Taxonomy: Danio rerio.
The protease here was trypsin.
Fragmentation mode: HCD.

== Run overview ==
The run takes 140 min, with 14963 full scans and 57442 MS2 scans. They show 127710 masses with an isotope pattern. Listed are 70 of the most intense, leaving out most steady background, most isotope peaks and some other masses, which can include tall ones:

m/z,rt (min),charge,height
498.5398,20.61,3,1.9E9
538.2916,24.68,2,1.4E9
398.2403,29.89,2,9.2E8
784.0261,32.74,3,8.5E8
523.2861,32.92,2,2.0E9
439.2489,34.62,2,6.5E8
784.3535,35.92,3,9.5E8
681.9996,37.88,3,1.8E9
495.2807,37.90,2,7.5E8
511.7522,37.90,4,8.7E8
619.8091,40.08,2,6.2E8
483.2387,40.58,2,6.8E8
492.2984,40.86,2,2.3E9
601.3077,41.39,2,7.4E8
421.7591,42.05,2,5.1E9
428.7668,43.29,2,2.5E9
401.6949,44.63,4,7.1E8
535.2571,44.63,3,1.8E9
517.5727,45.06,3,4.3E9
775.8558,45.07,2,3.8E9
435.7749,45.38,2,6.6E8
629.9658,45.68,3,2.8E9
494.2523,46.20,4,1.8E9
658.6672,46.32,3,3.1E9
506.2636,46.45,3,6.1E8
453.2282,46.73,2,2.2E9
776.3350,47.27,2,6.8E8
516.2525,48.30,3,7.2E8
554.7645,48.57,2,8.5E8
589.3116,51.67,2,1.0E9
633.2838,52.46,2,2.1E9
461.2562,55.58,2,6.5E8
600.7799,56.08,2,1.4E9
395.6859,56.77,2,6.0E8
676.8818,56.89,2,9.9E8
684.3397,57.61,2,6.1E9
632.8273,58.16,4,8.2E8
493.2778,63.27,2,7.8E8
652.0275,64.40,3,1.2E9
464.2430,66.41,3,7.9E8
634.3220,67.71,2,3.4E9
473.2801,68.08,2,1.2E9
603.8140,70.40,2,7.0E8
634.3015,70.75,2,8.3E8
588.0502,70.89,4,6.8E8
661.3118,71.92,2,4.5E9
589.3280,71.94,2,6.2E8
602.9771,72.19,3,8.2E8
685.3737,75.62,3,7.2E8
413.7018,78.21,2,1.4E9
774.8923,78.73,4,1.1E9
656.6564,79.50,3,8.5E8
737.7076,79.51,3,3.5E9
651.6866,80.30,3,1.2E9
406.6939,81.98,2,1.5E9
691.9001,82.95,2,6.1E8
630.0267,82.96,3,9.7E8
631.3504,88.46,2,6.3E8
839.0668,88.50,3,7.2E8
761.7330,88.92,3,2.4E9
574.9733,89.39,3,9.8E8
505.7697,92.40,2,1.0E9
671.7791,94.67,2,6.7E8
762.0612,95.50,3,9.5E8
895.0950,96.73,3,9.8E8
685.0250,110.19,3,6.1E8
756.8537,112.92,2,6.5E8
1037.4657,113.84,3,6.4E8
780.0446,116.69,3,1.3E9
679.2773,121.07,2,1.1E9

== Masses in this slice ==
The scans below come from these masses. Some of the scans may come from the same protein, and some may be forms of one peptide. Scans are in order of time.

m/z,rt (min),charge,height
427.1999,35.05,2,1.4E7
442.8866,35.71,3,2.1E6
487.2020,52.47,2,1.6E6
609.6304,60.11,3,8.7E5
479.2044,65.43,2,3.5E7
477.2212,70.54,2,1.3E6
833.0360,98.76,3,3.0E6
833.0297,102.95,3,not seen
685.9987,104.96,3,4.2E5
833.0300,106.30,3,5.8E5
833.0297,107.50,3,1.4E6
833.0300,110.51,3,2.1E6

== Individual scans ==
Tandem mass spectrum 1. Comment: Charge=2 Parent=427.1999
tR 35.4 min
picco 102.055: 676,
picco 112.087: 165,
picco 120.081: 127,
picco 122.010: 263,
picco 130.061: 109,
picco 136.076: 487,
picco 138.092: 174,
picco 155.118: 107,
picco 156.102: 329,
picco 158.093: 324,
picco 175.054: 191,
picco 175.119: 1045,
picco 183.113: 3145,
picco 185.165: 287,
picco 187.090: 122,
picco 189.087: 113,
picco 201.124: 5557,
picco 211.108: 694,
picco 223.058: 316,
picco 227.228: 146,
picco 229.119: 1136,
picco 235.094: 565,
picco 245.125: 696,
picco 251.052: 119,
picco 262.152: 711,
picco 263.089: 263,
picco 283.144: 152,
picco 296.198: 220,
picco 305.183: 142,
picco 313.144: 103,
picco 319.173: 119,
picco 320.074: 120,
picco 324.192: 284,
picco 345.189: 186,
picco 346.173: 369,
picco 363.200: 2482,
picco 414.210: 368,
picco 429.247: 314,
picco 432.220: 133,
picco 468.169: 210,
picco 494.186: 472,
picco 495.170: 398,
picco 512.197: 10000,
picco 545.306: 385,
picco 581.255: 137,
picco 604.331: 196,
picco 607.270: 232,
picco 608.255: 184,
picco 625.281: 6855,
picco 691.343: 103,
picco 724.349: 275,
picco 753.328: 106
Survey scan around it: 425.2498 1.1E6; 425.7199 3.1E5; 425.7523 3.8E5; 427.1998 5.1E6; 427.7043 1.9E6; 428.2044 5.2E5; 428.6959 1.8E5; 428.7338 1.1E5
Proposed peptide: EVIC[+45.9877]TSR - fairly confident, 90%
Ion assignments: [(512.197, "y4"), (625.281, "y5"), (201.124, "a2"), (363.200, "y3"), (229.119, "b2"), (175.119, "y1"), (262.152, "y2"), (245.125, "y2-NH3"), (211.108, "b2-H2O"), (102.055, "a1"), (235.094, "internal IC[+45.9877]-CO"), (494.186, "y4-H2O"), (495.170, "y4-NH3"), (346.173, "y3-NH3"), (158.093, "y1-NH3"), (223.058, "internal C[+45.9877]T-CO"), (324.192, "b3-H2O"), (724.349, "y6"), (263.089, "internal IC[+45.9877]"), (607.270, "y5-H2O"), (345.189, "y3-H2O"), (608.255, "y5-NH3"), (112.087, "R-NH3 immonium"), (251.052, "internal C[+45.9877]T"), (189.087, "internal TS"), (313.144, "y5++")]

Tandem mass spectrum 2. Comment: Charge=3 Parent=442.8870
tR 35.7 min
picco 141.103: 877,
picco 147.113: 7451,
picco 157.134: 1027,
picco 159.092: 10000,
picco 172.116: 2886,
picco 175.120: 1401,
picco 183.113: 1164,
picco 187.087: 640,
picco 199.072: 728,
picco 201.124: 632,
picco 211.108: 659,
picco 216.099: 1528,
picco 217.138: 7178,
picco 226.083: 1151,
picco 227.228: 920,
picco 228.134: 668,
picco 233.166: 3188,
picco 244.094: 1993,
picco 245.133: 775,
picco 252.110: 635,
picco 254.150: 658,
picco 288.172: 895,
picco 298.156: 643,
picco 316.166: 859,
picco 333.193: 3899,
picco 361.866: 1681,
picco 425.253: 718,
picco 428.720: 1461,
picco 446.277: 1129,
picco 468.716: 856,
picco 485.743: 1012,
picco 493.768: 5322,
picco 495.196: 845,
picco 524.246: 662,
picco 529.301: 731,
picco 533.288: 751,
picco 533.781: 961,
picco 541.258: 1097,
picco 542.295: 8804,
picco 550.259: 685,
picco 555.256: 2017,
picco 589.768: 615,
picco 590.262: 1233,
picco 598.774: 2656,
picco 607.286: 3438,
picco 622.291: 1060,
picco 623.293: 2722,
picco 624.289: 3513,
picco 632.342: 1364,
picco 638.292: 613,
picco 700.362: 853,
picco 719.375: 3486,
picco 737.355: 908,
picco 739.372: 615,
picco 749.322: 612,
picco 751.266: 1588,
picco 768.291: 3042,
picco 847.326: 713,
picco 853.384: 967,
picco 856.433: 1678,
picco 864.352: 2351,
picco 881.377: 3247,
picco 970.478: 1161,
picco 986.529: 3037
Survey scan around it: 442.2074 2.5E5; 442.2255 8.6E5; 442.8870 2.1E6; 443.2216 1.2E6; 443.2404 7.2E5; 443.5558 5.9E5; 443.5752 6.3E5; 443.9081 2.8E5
Proposed peptide: INENHSGELWK - confident, 99%
Ion assignments: [(159.092, "W immonium"), (147.113, "y1"), (333.193, "y2"), (719.375, "y6"), (607.286, "y10++"), (881.377, "b8"), (598.774, "y10-NH3++"), (864.352, "b8-NH3"), (244.094, "internal NE"), (856.433, "y7"), (216.099, "internal NE-CO"), (428.720, "y7++"), (632.342, "y5"), (970.478, "y8"), (226.083, "internal NE-H2O"), (446.277, "y3"), (541.258, "y9-H2O++"), (485.743, "y8++"), (853.384, "a8"), (316.166, "y2-NH3"), (495.196, "internal NENH"), (550.259, "y9++"), (228.134, "b2"), (211.108, "b2-NH3"), (252.110, "internal NH")]

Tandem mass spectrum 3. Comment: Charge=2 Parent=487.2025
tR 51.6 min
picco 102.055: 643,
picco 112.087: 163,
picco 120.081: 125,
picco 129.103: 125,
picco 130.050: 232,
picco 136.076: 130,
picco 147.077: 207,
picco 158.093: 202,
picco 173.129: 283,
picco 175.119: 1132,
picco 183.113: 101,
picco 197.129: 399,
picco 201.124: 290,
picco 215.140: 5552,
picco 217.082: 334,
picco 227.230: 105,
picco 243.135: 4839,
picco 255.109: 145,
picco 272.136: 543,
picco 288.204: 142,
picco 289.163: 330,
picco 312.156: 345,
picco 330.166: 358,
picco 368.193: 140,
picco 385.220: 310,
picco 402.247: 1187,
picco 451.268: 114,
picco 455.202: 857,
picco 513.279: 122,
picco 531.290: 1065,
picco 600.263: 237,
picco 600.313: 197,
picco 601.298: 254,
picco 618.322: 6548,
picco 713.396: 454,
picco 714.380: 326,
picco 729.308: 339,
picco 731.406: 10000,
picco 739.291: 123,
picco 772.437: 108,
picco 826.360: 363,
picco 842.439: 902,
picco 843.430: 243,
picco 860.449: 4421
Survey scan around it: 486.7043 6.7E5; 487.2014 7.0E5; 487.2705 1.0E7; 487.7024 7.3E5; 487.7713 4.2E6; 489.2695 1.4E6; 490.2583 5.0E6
Proposed peptide: M[+15.9949]PEC[+45.9877]YIR - fairly confident, 90%
Ion assignments: [(175.119, "y1"), (455.202, "prec-CH4SO++"), (102.055, "E immonium"), (826.360, "y6"), (729.308, "y5"), (600.263, "y4"), (158.093, "y1-NH3"), (112.087, "R-NH3 immonium"), (288.204, "y2"), (136.076, "Y immonium"), (451.268, "y3")]
Looks chimeric with: IEISELNR (2+), giving b2 243.135, y2 289.163, y3 402.247, y4 531.290, y5 618.322, y6 731.406, y7 860.449

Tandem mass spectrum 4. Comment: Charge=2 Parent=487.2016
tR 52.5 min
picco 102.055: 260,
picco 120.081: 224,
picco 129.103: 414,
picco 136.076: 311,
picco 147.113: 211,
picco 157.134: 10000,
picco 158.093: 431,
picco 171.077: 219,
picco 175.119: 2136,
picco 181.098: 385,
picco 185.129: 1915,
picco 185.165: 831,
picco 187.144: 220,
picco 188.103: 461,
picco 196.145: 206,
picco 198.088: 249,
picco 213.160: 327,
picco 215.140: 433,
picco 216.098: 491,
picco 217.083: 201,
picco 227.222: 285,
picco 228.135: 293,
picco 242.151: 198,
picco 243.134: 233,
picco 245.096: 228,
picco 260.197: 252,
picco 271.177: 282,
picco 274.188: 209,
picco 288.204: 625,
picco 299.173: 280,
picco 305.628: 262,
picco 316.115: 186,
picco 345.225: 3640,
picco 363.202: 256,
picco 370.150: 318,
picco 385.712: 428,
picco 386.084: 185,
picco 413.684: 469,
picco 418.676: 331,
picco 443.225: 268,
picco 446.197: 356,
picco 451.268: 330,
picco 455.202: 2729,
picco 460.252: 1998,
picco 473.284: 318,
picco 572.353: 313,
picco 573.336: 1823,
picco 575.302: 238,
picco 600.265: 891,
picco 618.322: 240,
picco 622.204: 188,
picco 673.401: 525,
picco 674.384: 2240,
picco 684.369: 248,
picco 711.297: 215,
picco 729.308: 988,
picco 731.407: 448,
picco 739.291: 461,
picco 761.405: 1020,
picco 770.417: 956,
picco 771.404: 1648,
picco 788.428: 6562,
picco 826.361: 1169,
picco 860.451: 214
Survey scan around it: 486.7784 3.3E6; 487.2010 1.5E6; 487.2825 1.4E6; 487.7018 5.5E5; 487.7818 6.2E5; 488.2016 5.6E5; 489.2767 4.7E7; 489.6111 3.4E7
Same precursor as scan 3. Shared peaks include that scan's y1, y2, y3, y4, y5 and y6.
Proposed peptide: M[+15.9949]PEC[+45.9877]YIR - fairly confident, 90%
Ion assignments: [(455.202, "prec-CH4SO++"), (175.119, "y1"), (826.361, "y6"), (729.308, "y5"), (600.265, "y4"), (288.204, "y2"), (413.684, "y6++"), (158.093, "y1-NH3"), (181.098, "b2-CH4SO"), (451.268, "y3"), (136.076, "Y immonium"), (271.177, "y2-NH3"), (102.055, "E immonium"), (245.096, "b2"), (711.297, "y5-H2O"), (622.204, "b5-CH4SO")]

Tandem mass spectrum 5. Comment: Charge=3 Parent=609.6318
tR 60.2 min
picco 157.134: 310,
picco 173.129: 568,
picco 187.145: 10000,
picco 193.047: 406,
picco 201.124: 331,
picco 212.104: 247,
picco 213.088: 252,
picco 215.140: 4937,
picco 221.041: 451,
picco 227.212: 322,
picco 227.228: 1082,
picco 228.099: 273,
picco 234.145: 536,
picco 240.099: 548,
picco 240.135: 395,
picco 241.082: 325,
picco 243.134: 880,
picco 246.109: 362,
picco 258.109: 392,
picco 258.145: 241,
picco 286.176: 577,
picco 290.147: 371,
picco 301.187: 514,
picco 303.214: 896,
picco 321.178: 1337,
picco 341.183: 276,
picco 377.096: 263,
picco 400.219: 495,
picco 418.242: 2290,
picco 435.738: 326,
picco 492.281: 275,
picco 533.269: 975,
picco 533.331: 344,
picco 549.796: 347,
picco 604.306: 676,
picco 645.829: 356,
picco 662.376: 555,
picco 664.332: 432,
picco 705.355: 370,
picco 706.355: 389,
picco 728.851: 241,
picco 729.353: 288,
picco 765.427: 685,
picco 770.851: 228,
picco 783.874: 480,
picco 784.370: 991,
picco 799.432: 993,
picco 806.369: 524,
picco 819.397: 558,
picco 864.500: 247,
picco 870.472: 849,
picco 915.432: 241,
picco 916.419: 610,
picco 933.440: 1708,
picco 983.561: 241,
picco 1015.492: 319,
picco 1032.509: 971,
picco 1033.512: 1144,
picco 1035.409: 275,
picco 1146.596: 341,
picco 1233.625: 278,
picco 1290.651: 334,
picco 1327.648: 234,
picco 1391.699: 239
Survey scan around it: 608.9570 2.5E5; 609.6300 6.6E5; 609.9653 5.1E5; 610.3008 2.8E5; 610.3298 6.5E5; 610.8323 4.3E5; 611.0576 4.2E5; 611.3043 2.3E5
Proposed peptide: LEQENDDLAHELVSSK - confident, 99%
Ion assignments: [(215.140, "a2"), (321.178, "y3"), (799.432, "y7"), (784.370, "y14-NH3++"), (243.134, "b2"), (870.472, "y8"), (662.376, "y6"), (234.145, "y2"), (400.219, "y7++"), (783.874, "y14-H2O++"), (664.332, "y12++"), (549.796, "y10++"), (533.331, "y5"), (435.738, "y8++"), (729.353, "y13++ iso1"), (492.281, "y9++"), (983.561, "y9"), (728.851, "y13++"), (1327.648, "y12")]

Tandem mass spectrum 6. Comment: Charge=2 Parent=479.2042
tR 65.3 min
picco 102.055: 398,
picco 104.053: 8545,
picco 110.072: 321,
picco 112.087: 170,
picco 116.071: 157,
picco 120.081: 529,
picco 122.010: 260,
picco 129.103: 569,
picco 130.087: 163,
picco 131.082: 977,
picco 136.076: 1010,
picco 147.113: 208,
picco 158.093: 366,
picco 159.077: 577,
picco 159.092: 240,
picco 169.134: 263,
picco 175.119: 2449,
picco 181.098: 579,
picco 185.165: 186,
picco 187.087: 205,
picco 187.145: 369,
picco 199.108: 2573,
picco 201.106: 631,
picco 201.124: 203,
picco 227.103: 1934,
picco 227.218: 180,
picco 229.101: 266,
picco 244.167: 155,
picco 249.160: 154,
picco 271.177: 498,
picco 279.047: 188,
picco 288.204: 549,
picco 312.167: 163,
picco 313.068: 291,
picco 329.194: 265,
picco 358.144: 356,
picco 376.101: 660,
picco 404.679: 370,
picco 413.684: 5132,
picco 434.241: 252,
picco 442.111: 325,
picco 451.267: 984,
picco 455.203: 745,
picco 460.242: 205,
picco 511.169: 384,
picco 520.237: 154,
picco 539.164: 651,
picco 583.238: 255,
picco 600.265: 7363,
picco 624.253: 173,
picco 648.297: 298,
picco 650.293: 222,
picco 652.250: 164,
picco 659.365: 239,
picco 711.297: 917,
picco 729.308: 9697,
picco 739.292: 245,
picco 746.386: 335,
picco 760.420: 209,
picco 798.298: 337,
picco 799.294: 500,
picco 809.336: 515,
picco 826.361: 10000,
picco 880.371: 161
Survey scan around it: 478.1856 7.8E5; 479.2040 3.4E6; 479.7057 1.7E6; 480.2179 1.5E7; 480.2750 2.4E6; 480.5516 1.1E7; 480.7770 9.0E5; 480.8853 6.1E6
Compared with scan 4, the neutral mass is about 15.99 Da lighter. Recurring here: that scan's y1, y2, y3, y4, y5, y6 and y6++. Moved by the same mass: that scan's b2 to 229.101.
Proposed peptide: MPEC[+45.9877]YIR - fairly confident, 90%
Ion assignments: [(826.361, "y6"), (729.308, "y5"), (104.053, "M immonium"), (600.265, "y4"), (413.684, "y6++"), (199.108, "internal PE-CO"), (175.119, "y1"), (227.103, "internal PE"), (136.076, "Y immonium"), (451.267, "y3"), (711.297, "y5-H2O"), (376.101, "internal PEC[+45.9877]"), (539.164, "internal PEC[+45.9877]Y"), (201.106, "a2"), (288.204, "y2"), (809.336, "y6-NH3"), (271.177, "y2-NH3"), (102.055, "E immonium"), (404.679, "y6-H2O++"), (158.093, "y1-NH3"), (358.144, "b3"), (442.111, "internal EC[+45.9877]Y"), (313.068, "internal C[+45.9877]Y"), (229.101, "b2"), (583.238, "y4-NH3"), (434.241, "y3-NH3"), (279.047, "internal EC[+45.9877]"), (112.087, "R-NH3 immonium"), (652.250, "internal PEC[+45.9877]YI")]

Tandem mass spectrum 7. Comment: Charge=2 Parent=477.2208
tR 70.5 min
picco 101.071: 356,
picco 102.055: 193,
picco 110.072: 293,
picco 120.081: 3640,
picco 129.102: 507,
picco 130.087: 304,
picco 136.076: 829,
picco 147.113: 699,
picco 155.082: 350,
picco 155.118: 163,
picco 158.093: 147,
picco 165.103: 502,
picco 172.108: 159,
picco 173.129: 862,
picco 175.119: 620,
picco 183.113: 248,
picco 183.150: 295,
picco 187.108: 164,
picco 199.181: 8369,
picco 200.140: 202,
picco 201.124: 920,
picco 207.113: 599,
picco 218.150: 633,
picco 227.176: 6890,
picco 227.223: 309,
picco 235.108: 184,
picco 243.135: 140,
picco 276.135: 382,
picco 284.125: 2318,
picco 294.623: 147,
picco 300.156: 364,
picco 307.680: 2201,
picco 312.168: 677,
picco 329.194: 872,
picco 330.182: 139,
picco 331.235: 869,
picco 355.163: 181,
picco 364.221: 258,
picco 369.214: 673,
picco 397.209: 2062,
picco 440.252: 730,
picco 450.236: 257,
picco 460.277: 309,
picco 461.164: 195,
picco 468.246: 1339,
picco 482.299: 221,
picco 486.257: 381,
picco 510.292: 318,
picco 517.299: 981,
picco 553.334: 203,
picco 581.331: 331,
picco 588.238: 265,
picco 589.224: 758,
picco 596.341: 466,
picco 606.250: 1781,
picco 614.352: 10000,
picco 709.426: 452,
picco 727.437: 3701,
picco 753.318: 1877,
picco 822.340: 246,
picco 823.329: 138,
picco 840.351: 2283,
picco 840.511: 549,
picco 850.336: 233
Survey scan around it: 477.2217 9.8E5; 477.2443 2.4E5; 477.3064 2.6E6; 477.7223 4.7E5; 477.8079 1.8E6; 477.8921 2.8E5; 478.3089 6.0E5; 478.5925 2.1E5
Proposed peptide: LSFQC[+45.9877]PGR - fairly confident, 90%
Ion assignments: [(120.081, "F immonium"), (840.351, "y7"), (753.318, "y6"), (606.250, "y5"), (201.124, "b2"), (329.194, "y3"), (173.129, "a2"), (589.224, "y5-NH3"), (312.168, "y3-NH3"), (175.119, "y1"), (101.071, "Q immonium"), (183.113, "b2-H2O"), (822.340, "y7-H2O"), (461.164, "y4-NH3"), (158.093, "y1-NH3"), (330.182, "b3-H2O"), (823.329, "y7-NH3")]

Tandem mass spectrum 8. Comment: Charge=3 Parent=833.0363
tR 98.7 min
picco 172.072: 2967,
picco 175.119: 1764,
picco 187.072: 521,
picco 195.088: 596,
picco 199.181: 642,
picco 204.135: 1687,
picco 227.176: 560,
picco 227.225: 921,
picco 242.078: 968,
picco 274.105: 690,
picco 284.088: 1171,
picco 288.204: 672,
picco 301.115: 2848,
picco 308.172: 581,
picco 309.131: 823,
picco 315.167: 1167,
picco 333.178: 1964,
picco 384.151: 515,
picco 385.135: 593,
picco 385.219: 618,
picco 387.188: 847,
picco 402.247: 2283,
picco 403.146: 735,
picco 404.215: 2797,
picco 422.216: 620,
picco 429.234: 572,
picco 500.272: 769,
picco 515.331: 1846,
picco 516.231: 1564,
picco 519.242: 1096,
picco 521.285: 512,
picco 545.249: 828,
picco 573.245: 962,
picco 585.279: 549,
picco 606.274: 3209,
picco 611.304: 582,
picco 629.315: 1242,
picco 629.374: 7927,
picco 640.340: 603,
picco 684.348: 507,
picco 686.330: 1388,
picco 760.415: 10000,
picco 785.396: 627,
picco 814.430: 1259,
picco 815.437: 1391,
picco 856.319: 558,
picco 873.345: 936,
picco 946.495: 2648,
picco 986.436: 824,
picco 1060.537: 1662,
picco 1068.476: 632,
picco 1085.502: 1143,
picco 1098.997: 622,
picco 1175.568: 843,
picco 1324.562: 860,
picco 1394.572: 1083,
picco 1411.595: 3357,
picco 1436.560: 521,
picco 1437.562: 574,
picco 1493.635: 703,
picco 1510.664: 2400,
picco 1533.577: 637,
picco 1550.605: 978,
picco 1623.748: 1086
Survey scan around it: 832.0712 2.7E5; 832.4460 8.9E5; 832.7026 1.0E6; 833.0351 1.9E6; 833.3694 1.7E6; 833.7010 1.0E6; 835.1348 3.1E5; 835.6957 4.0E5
Proposed peptide: NGETYNGHLVSC[+45.9877]DNWMNINLR isolated at M+1 - fairly confident, 90%
Ion assignments: [(760.415, "y6"), (629.374, "y5"), (1411.595, "y11"), (172.072, "b2"), (301.115, "b3"), (946.495, "y7"), (1510.664, "y12"), (402.247, "y3"), (515.331, "y4"), (175.119, "y1"), (1060.537, "y8"), (284.088, "b3-NH3"), (1085.502, "b10"), (1623.748, "y13"), (1394.572, "y11-NH3"), (1550.605, "b14"), (873.345, "b8"), (1324.562, "y10"), (1175.568, "y9"), (986.436, "b9"), (309.131, "internal NGH"), (1493.635, "y12-NH3"), (288.204, "y2"), (1533.577, "b14-NH3"), (1068.476, "b10-NH3"), (422.216, "internal NGHL"), (385.219, "y3-NH3"), (195.088, "internal GH"), (385.135, "b4-NH3"), (308.172, "internal GHL"), (1437.562, "b13 iso1"), (856.319, "b8-NH3"), (187.072, "internal GE"), (1436.560, "b13"), (384.151, "b4-H2O")]

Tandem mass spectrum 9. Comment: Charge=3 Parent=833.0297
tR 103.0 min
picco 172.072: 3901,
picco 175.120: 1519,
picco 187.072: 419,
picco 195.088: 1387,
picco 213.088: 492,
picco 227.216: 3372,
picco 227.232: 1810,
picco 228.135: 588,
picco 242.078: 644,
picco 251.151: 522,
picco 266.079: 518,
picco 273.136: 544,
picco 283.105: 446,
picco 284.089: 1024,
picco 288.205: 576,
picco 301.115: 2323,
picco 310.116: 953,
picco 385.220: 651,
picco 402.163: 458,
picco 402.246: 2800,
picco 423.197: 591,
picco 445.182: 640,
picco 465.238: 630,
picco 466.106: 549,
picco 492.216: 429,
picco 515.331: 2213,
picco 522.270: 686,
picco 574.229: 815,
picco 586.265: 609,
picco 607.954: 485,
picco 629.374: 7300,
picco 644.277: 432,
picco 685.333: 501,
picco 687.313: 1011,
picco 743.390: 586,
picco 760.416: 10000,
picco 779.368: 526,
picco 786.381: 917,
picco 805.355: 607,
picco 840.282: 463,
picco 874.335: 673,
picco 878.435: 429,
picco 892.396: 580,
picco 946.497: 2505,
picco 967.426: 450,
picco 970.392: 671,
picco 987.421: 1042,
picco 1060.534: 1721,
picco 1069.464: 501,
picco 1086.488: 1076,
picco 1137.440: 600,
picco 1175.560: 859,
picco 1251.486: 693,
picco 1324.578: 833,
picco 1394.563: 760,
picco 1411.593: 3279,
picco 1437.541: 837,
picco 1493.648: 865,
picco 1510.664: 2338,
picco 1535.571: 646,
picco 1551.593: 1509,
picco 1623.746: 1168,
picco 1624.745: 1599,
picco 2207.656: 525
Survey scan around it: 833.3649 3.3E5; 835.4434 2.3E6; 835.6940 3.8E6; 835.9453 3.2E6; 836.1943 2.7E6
Proposed peptide: NGETYN[+0.9840]GHLVSC[+45.9877]DNWMNINLR - fairly confident, 85%; or another sequence or form - doubtful, 15%
Ion assignments: [(760.416, "y6"), (629.374, "y5"), (172.072, "b2"), (1411.593, "y11"), (402.246, "y3"), (946.497, "y7"), (1510.664, "y12"), (301.115, "b3"), (515.331, "y4"), (1060.534, "y8"), (1624.745, "y13 iso1"), (175.120, "y1"), (1551.593, "b14"), (195.088, "internal GH"), (1623.746, "y13"), (1086.488, "b10"), (987.421, "b9"), (284.089, "b3-NH3"), (310.116, "internal N[+0.9840]GH"), (1493.648, "y12-NH3"), (1175.560, "y9"), (1437.541, "b13"), (1394.563, "y11-NH3"), (874.335, "b8"), (970.392, "b9-NH3"), (385.220, "y3-NH3"), (465.238, "y7-NH3++"), (423.197, "internal N[+0.9840]GHL"), (228.135, "internal NI"), (743.390, "y6-NH3"), (288.205, "y2"), (466.106, "internal SC[+45.9877]DN"), (251.151, "internal HL"), (1069.464, "b10-NH3"), (402.163, "b4"), (283.105, "b3-H2O"), (187.072, "internal GE")]

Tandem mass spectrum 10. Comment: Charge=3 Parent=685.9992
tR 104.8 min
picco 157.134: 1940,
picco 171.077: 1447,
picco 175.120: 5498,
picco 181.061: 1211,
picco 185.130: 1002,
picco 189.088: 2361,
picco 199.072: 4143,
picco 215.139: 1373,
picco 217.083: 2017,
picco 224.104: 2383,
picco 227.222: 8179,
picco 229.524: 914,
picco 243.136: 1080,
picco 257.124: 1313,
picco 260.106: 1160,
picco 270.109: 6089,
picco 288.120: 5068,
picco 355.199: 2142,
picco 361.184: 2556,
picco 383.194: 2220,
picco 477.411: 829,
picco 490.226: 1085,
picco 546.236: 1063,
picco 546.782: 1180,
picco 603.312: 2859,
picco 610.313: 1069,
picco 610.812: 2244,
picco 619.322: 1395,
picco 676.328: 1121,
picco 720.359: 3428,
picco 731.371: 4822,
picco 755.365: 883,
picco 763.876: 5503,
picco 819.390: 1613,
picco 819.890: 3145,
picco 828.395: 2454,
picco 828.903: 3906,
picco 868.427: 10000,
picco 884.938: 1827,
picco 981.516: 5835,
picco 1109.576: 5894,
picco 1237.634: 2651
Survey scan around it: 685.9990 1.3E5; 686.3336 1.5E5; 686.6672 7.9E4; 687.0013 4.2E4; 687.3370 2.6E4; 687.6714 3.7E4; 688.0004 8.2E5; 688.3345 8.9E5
Proposed peptide: ESALESAMQQLHQLEADR - confident, 99%
Ion assignments: [(868.427, "y7"), (270.109, "b3-H2O"), (1109.576, "y9"), (981.516, "y8"), (763.876, "y13++"), (175.120, "y1"), (288.120, "b3"), (731.371, "y6"), (199.072, "b2-H2O"), (828.903, "y14++ iso1"), (720.359, "y12++"), (819.890, "y14-NH3++"), (603.312, "y5"), (1237.634, "y10"), (361.184, "y3"), (828.395, "y14++"), (189.088, "a2"), (610.812, "y10-NH3++"), (383.194, "b4-H2O"), (217.083, "b2"), (157.134, "internal AL-CO"), (884.938, "y15++"), (819.390, "y14-H2O++"), (619.322, "y10++"), (215.139, "internal LE-CO"), (257.124, "internal QQ"), (546.782, "y9-NH3++"), (260.106, "internal MQ"), (676.328, "y11-NH3++"), (490.226, "y4"), (243.136, "internal LE"), (610.313, "y10-H2O++"), (185.130, "internal AL"), (755.365, "y13-NH3++")]

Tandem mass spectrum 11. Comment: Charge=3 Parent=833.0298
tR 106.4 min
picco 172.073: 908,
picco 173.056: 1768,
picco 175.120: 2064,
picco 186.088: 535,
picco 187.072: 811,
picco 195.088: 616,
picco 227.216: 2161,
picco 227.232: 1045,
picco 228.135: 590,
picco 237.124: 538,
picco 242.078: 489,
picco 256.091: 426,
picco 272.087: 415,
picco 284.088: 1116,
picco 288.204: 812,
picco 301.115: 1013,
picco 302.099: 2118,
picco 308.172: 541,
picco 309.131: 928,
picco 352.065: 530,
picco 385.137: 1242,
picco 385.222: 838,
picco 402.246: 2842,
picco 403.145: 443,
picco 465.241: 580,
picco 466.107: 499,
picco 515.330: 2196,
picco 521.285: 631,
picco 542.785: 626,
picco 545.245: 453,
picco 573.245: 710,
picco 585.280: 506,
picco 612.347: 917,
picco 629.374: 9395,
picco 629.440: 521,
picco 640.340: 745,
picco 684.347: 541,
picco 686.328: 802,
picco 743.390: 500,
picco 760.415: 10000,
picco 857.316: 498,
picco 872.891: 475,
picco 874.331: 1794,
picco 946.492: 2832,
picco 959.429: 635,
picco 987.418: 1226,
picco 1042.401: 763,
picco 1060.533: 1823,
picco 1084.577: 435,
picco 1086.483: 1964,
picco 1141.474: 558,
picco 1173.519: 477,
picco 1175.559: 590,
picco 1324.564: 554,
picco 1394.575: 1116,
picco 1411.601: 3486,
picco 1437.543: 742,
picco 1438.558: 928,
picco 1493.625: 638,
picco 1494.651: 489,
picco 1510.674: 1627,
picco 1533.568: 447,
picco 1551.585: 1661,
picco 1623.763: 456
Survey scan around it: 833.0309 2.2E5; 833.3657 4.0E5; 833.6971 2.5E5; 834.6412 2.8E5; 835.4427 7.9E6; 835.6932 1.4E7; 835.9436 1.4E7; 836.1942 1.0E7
The same precursor as scan 9, but 3 min later. A modification may sit on another residue here, which would move the fragments between the two sites. Shared peaks include scan 9's y5, y6, y7, y8, y9, y11, y12 and y13.
Proposed peptide: N[+0.9840]GETYNGHLVSC[+45.9877]DNWMNINLR - fairly confident, 90%
Ion assignments: [(760.415, "y6"), (629.374, "y5"), (1411.601, "y11"), (402.246, "y3"), (946.492, "y7"), (515.330, "y4"), (302.099, "b3"), (175.120, "y1"), (1086.483, "b10"), (1060.533, "y8"), (874.331, "b8"), (173.056, "b2"), (1551.585, "b14"), (1510.674, "y12"), (385.137, "b4-H2O"), (987.418, "b9"), (1394.575, "y11-NH3"), (284.088, "b3-H2O"), (309.131, "internal NGH"), (1438.558, "b13 iso1"), (612.347, "y5-NH3"), (172.073, "internal NG"), (385.222, "y3-NH3"), (288.204, "y2"), (187.072, "internal GE"), (1437.543, "b13"), (1493.625, "y12-NH3"), (959.429, "a9"), (195.088, "internal GH"), (228.135, "internal NI"), (1175.559, "y9"), (465.241, "y7-NH3++"), (1324.564, "y10"), (308.172, "internal GHL"), (352.065, "internal SC[+45.9877]D"), (743.390, "y6-NH3"), (466.107, "internal SC[+45.9877]DN"), (857.316, "b8-NH3"), (1173.519, "b11"), (1623.763, "y13"), (1533.568, "b14-H2O"), (403.145, "b4")]

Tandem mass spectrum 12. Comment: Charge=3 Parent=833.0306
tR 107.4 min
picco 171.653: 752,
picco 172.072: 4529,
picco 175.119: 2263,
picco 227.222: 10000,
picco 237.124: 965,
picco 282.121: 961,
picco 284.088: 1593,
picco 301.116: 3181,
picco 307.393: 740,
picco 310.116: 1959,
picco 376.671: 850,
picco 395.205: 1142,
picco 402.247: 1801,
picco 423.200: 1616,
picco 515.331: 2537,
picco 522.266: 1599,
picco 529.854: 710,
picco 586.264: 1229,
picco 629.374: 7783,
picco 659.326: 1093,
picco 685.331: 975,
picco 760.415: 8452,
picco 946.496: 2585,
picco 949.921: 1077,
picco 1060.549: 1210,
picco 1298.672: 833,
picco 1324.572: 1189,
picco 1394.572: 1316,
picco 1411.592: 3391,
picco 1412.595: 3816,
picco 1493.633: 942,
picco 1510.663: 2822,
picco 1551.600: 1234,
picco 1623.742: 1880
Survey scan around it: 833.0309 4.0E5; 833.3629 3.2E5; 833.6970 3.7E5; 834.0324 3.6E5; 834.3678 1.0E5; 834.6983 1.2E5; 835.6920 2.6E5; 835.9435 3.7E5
Same precursor as scan 11. A modification may sit on another residue here, which would move the fragments between the two sites. Recurring here: that scan's y4, y5, y6, y7, y10, y11, y12 and y13.
Proposed peptide: NGETYN[+0.9840]GHLVSC[+45.9877]DNWMNINLR - fairly confident, 90%
Ion assignments: [(760.415, "y6"), (629.374, "y5"), (172.072, "b2"), (1412.595, "y11 iso1"), (1411.592, "y11"), (301.116, "b3"), (1510.663, "y12"), (946.496, "y7"), (515.331, "y4"), (175.119, "y1"), (310.116, "internal N[+0.9840]GH"), (1623.742, "y13"), (402.247, "y3"), (423.200, "internal N[+0.9840]GHL"), (284.088, "b3-NH3"), (1394.572, "y11-NH3"), (1551.600, "b14"), (1324.572, "y10"), (1493.633, "y12-NH3")]

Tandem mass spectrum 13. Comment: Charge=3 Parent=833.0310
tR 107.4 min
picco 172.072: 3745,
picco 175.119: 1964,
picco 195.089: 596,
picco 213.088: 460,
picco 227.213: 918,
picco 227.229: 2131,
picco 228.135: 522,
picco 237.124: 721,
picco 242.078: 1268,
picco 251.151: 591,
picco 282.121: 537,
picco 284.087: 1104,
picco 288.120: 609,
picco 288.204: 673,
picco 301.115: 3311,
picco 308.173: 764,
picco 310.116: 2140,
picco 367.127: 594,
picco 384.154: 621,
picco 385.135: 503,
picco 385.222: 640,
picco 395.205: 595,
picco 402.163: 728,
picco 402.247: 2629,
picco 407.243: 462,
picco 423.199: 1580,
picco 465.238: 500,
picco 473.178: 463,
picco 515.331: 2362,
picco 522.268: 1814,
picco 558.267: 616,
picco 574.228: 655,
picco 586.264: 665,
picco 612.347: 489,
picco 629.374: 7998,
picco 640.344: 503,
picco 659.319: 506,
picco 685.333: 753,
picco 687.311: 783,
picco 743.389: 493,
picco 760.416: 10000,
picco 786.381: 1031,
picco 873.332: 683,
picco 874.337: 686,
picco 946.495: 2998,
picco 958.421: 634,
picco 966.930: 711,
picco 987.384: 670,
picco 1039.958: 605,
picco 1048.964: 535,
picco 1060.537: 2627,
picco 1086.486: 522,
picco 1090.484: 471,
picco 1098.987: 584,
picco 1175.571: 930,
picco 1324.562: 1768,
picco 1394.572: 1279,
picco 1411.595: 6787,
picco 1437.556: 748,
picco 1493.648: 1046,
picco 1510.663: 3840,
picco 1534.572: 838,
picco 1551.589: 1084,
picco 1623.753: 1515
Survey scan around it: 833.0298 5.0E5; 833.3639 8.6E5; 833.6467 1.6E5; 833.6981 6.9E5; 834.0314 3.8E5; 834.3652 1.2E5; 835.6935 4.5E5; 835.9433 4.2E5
The same precursor as scan 12 and at about the same time. Shared peaks include that scan's y4, y5, y6, y7, y10, y11, y12 and y13.
Proposed peptide: NGETYN[+0.9840]GHLVSC[+45.9877]DNWMNINLR - fairly confident, 85%; or another sequence or form - doubtful, 15%
Ion assignments: [(760.416, "y6"), (629.374, "y5"), (1411.595, "y11"), (1510.663, "y12"), (172.072, "b2"), (301.115, "b3"), (946.495, "y7"), (402.247, "y3"), (1060.537, "y8"), (515.331, "y4"), (310.116, "internal N[+0.9840]GH"), (175.119, "y1"), (1324.562, "y10"), (423.199, "internal N[+0.9840]GHL"), (1623.753, "y13"), (1394.572, "y11-NH3"), (284.087, "b3-NH3"), (1551.589, "b14"), (1493.648, "y12-NH3"), (1175.571, "y9"), (1534.572, "b14-NH3"), (308.173, "internal GHL"), (1437.556, "b13"), (402.163, "b4"), (966.930, "y16++"), (874.337, "b8"), (288.204, "y2"), (385.222, "y3-NH3"), (958.421, "y16-NH3++"), (384.154, "b4-H2O"), (288.120, "internal GET"), (1039.958, "y17-NH3++"), (195.089, "internal GH"), (251.151, "internal HL"), (1098.987, "y18++"), (1086.486, "b10"), (228.135, "internal NI"), (385.135, "b4-NH3"), (465.238, "y7-NH3++"), (743.389, "y6-NH3"), (612.347, "y5-NH3"), (1090.484, "y18-NH3++"), (473.178, "internal YN[+0.9840]GH"), (407.243, "internal GHLV")]

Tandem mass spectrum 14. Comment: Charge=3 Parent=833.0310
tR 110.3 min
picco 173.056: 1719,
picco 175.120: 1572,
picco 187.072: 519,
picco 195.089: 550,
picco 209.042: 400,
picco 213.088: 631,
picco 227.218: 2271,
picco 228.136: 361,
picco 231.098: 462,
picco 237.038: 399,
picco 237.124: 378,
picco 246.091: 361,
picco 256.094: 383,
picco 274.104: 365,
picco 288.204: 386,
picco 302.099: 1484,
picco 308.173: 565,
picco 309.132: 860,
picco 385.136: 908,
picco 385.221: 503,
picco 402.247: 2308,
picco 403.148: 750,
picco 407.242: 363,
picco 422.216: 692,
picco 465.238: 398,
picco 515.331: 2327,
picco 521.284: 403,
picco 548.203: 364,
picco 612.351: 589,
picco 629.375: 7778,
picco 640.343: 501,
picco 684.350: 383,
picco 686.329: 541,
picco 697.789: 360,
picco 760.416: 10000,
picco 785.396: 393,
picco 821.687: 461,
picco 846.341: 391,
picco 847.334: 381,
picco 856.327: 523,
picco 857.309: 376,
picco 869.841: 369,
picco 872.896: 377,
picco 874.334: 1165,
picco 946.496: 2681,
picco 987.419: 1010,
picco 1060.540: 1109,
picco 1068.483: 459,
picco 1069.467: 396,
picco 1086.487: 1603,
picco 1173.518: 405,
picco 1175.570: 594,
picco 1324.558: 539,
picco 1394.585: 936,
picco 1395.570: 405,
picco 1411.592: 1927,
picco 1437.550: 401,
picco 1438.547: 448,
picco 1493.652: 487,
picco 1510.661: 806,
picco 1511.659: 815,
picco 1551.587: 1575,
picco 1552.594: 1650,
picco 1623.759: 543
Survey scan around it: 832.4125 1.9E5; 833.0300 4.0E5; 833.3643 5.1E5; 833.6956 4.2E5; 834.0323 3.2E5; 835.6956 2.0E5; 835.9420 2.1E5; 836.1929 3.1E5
Same precursor as scan 13, but 3 min later. A modification may sit on another residue here, which would move the fragments between the two sites. Shared peaks include that scan's y6, y7, y8, y9, y10, y11, y12 and y13.
Proposed peptide: N[+0.9840]GETYNGHLVSC[+45.9877]DNWMNINLR - fairly confident, 90%
Ion assignments: [(760.416, "y6"), (629.375, "y5"), (946.496, "y7"), (515.331, "y4"), (402.247, "y3"), (1411.592, "y11"), (173.056, "b2"), (1552.594, "b14 iso1"), (1086.487, "b10"), (1551.587, "b14"), (175.120, "y1"), (302.099, "b3"), (874.334, "b8"), (1060.540, "y8"), (987.419, "b9"), (385.136, "b4-H2O"), (309.132, "internal NGH"), (1511.659, "y12 iso1"), (1510.661, "y12"), (403.148, "b4"), (422.216, "internal NGHL"), (213.088, "internal ET-H2O"), (1175.570, "y9"), (612.351, "y5-NH3"), (308.173, "internal GHL"), (195.089, "internal GH"), (1623.759, "y13"), (1324.558, "y10"), (856.327, "b8-H2O"), (187.072, "internal GE"), (385.221, "y3-NH3"), (231.098, "internal ET"), (1068.483, "b10-H2O"), (1438.547, "b13 iso1"), (1173.518, "b11"), (1437.550, "b13"), (209.042, "internal SC[+45.9877]-CO"), (237.038, "internal SC[+45.9877]"), (465.238, "y7-NH3++"), (1069.467, "b10-NH3"), (846.341, "a8"), (288.204, "y2"), (857.309, "b8-NH3"), (274.104, "a3"), (548.203, "b5-H2O"), (407.242, "internal GHLV"), (228.136, "internal NI"), (246.091, "internal MN"), (697.789, "y11-NH3++")]

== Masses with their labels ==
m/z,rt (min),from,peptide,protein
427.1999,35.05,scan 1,EVIC[+45.9877]TSR,lsm4
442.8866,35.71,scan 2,INENHSGELWK,ilk
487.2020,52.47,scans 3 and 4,M[+15.9949]PEC[+45.9877]YIR,lsm4
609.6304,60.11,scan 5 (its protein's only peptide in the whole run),LEQENDDLAHELVSSK,rabgap1 (rests on one peptide)
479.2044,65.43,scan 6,MPEC[+45.9877]YIR,lsm4
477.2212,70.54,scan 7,LSFQC[+45.9877]PGR,ilk
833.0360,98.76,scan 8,NGETYNGHLVSC[+45.9877]DNWMNINLR isolated at M+1,lsm4
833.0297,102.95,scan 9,NGETYN[+0.9840]GHLVSC[+45.9877]DNWMNINLR,lsm4
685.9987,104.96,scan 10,ESALESAMQQLHQLEADR,swap70b
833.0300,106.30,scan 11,N[+0.9840]GETYNGHLVSC[+45.9877]DNWMNINLR,lsm4
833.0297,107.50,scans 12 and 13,NGETYN[+0.9840]GHLVSC[+45.9877]DNWMNINLR,lsm4
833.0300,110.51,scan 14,N[+0.9840]GETYNGHLVSC[+45.9877]DNWMNINLR,lsm4

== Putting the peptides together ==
- Scans 1, 3, 4, 6, 8, 9, 11, 12, 13 and 14: 3 peptides of U6 snRNA-associated Sm-like protein LSm4 (lsm4, Q6P6E4). These scans cover residues 21-48 and 56-62 of its 143 residues.
- Scans 2 and 7: 2 peptides of Scaffold protein ILK (ilk, Q6PHD6). These scans cover residues 199-209 and 342-349 of its 452 residues.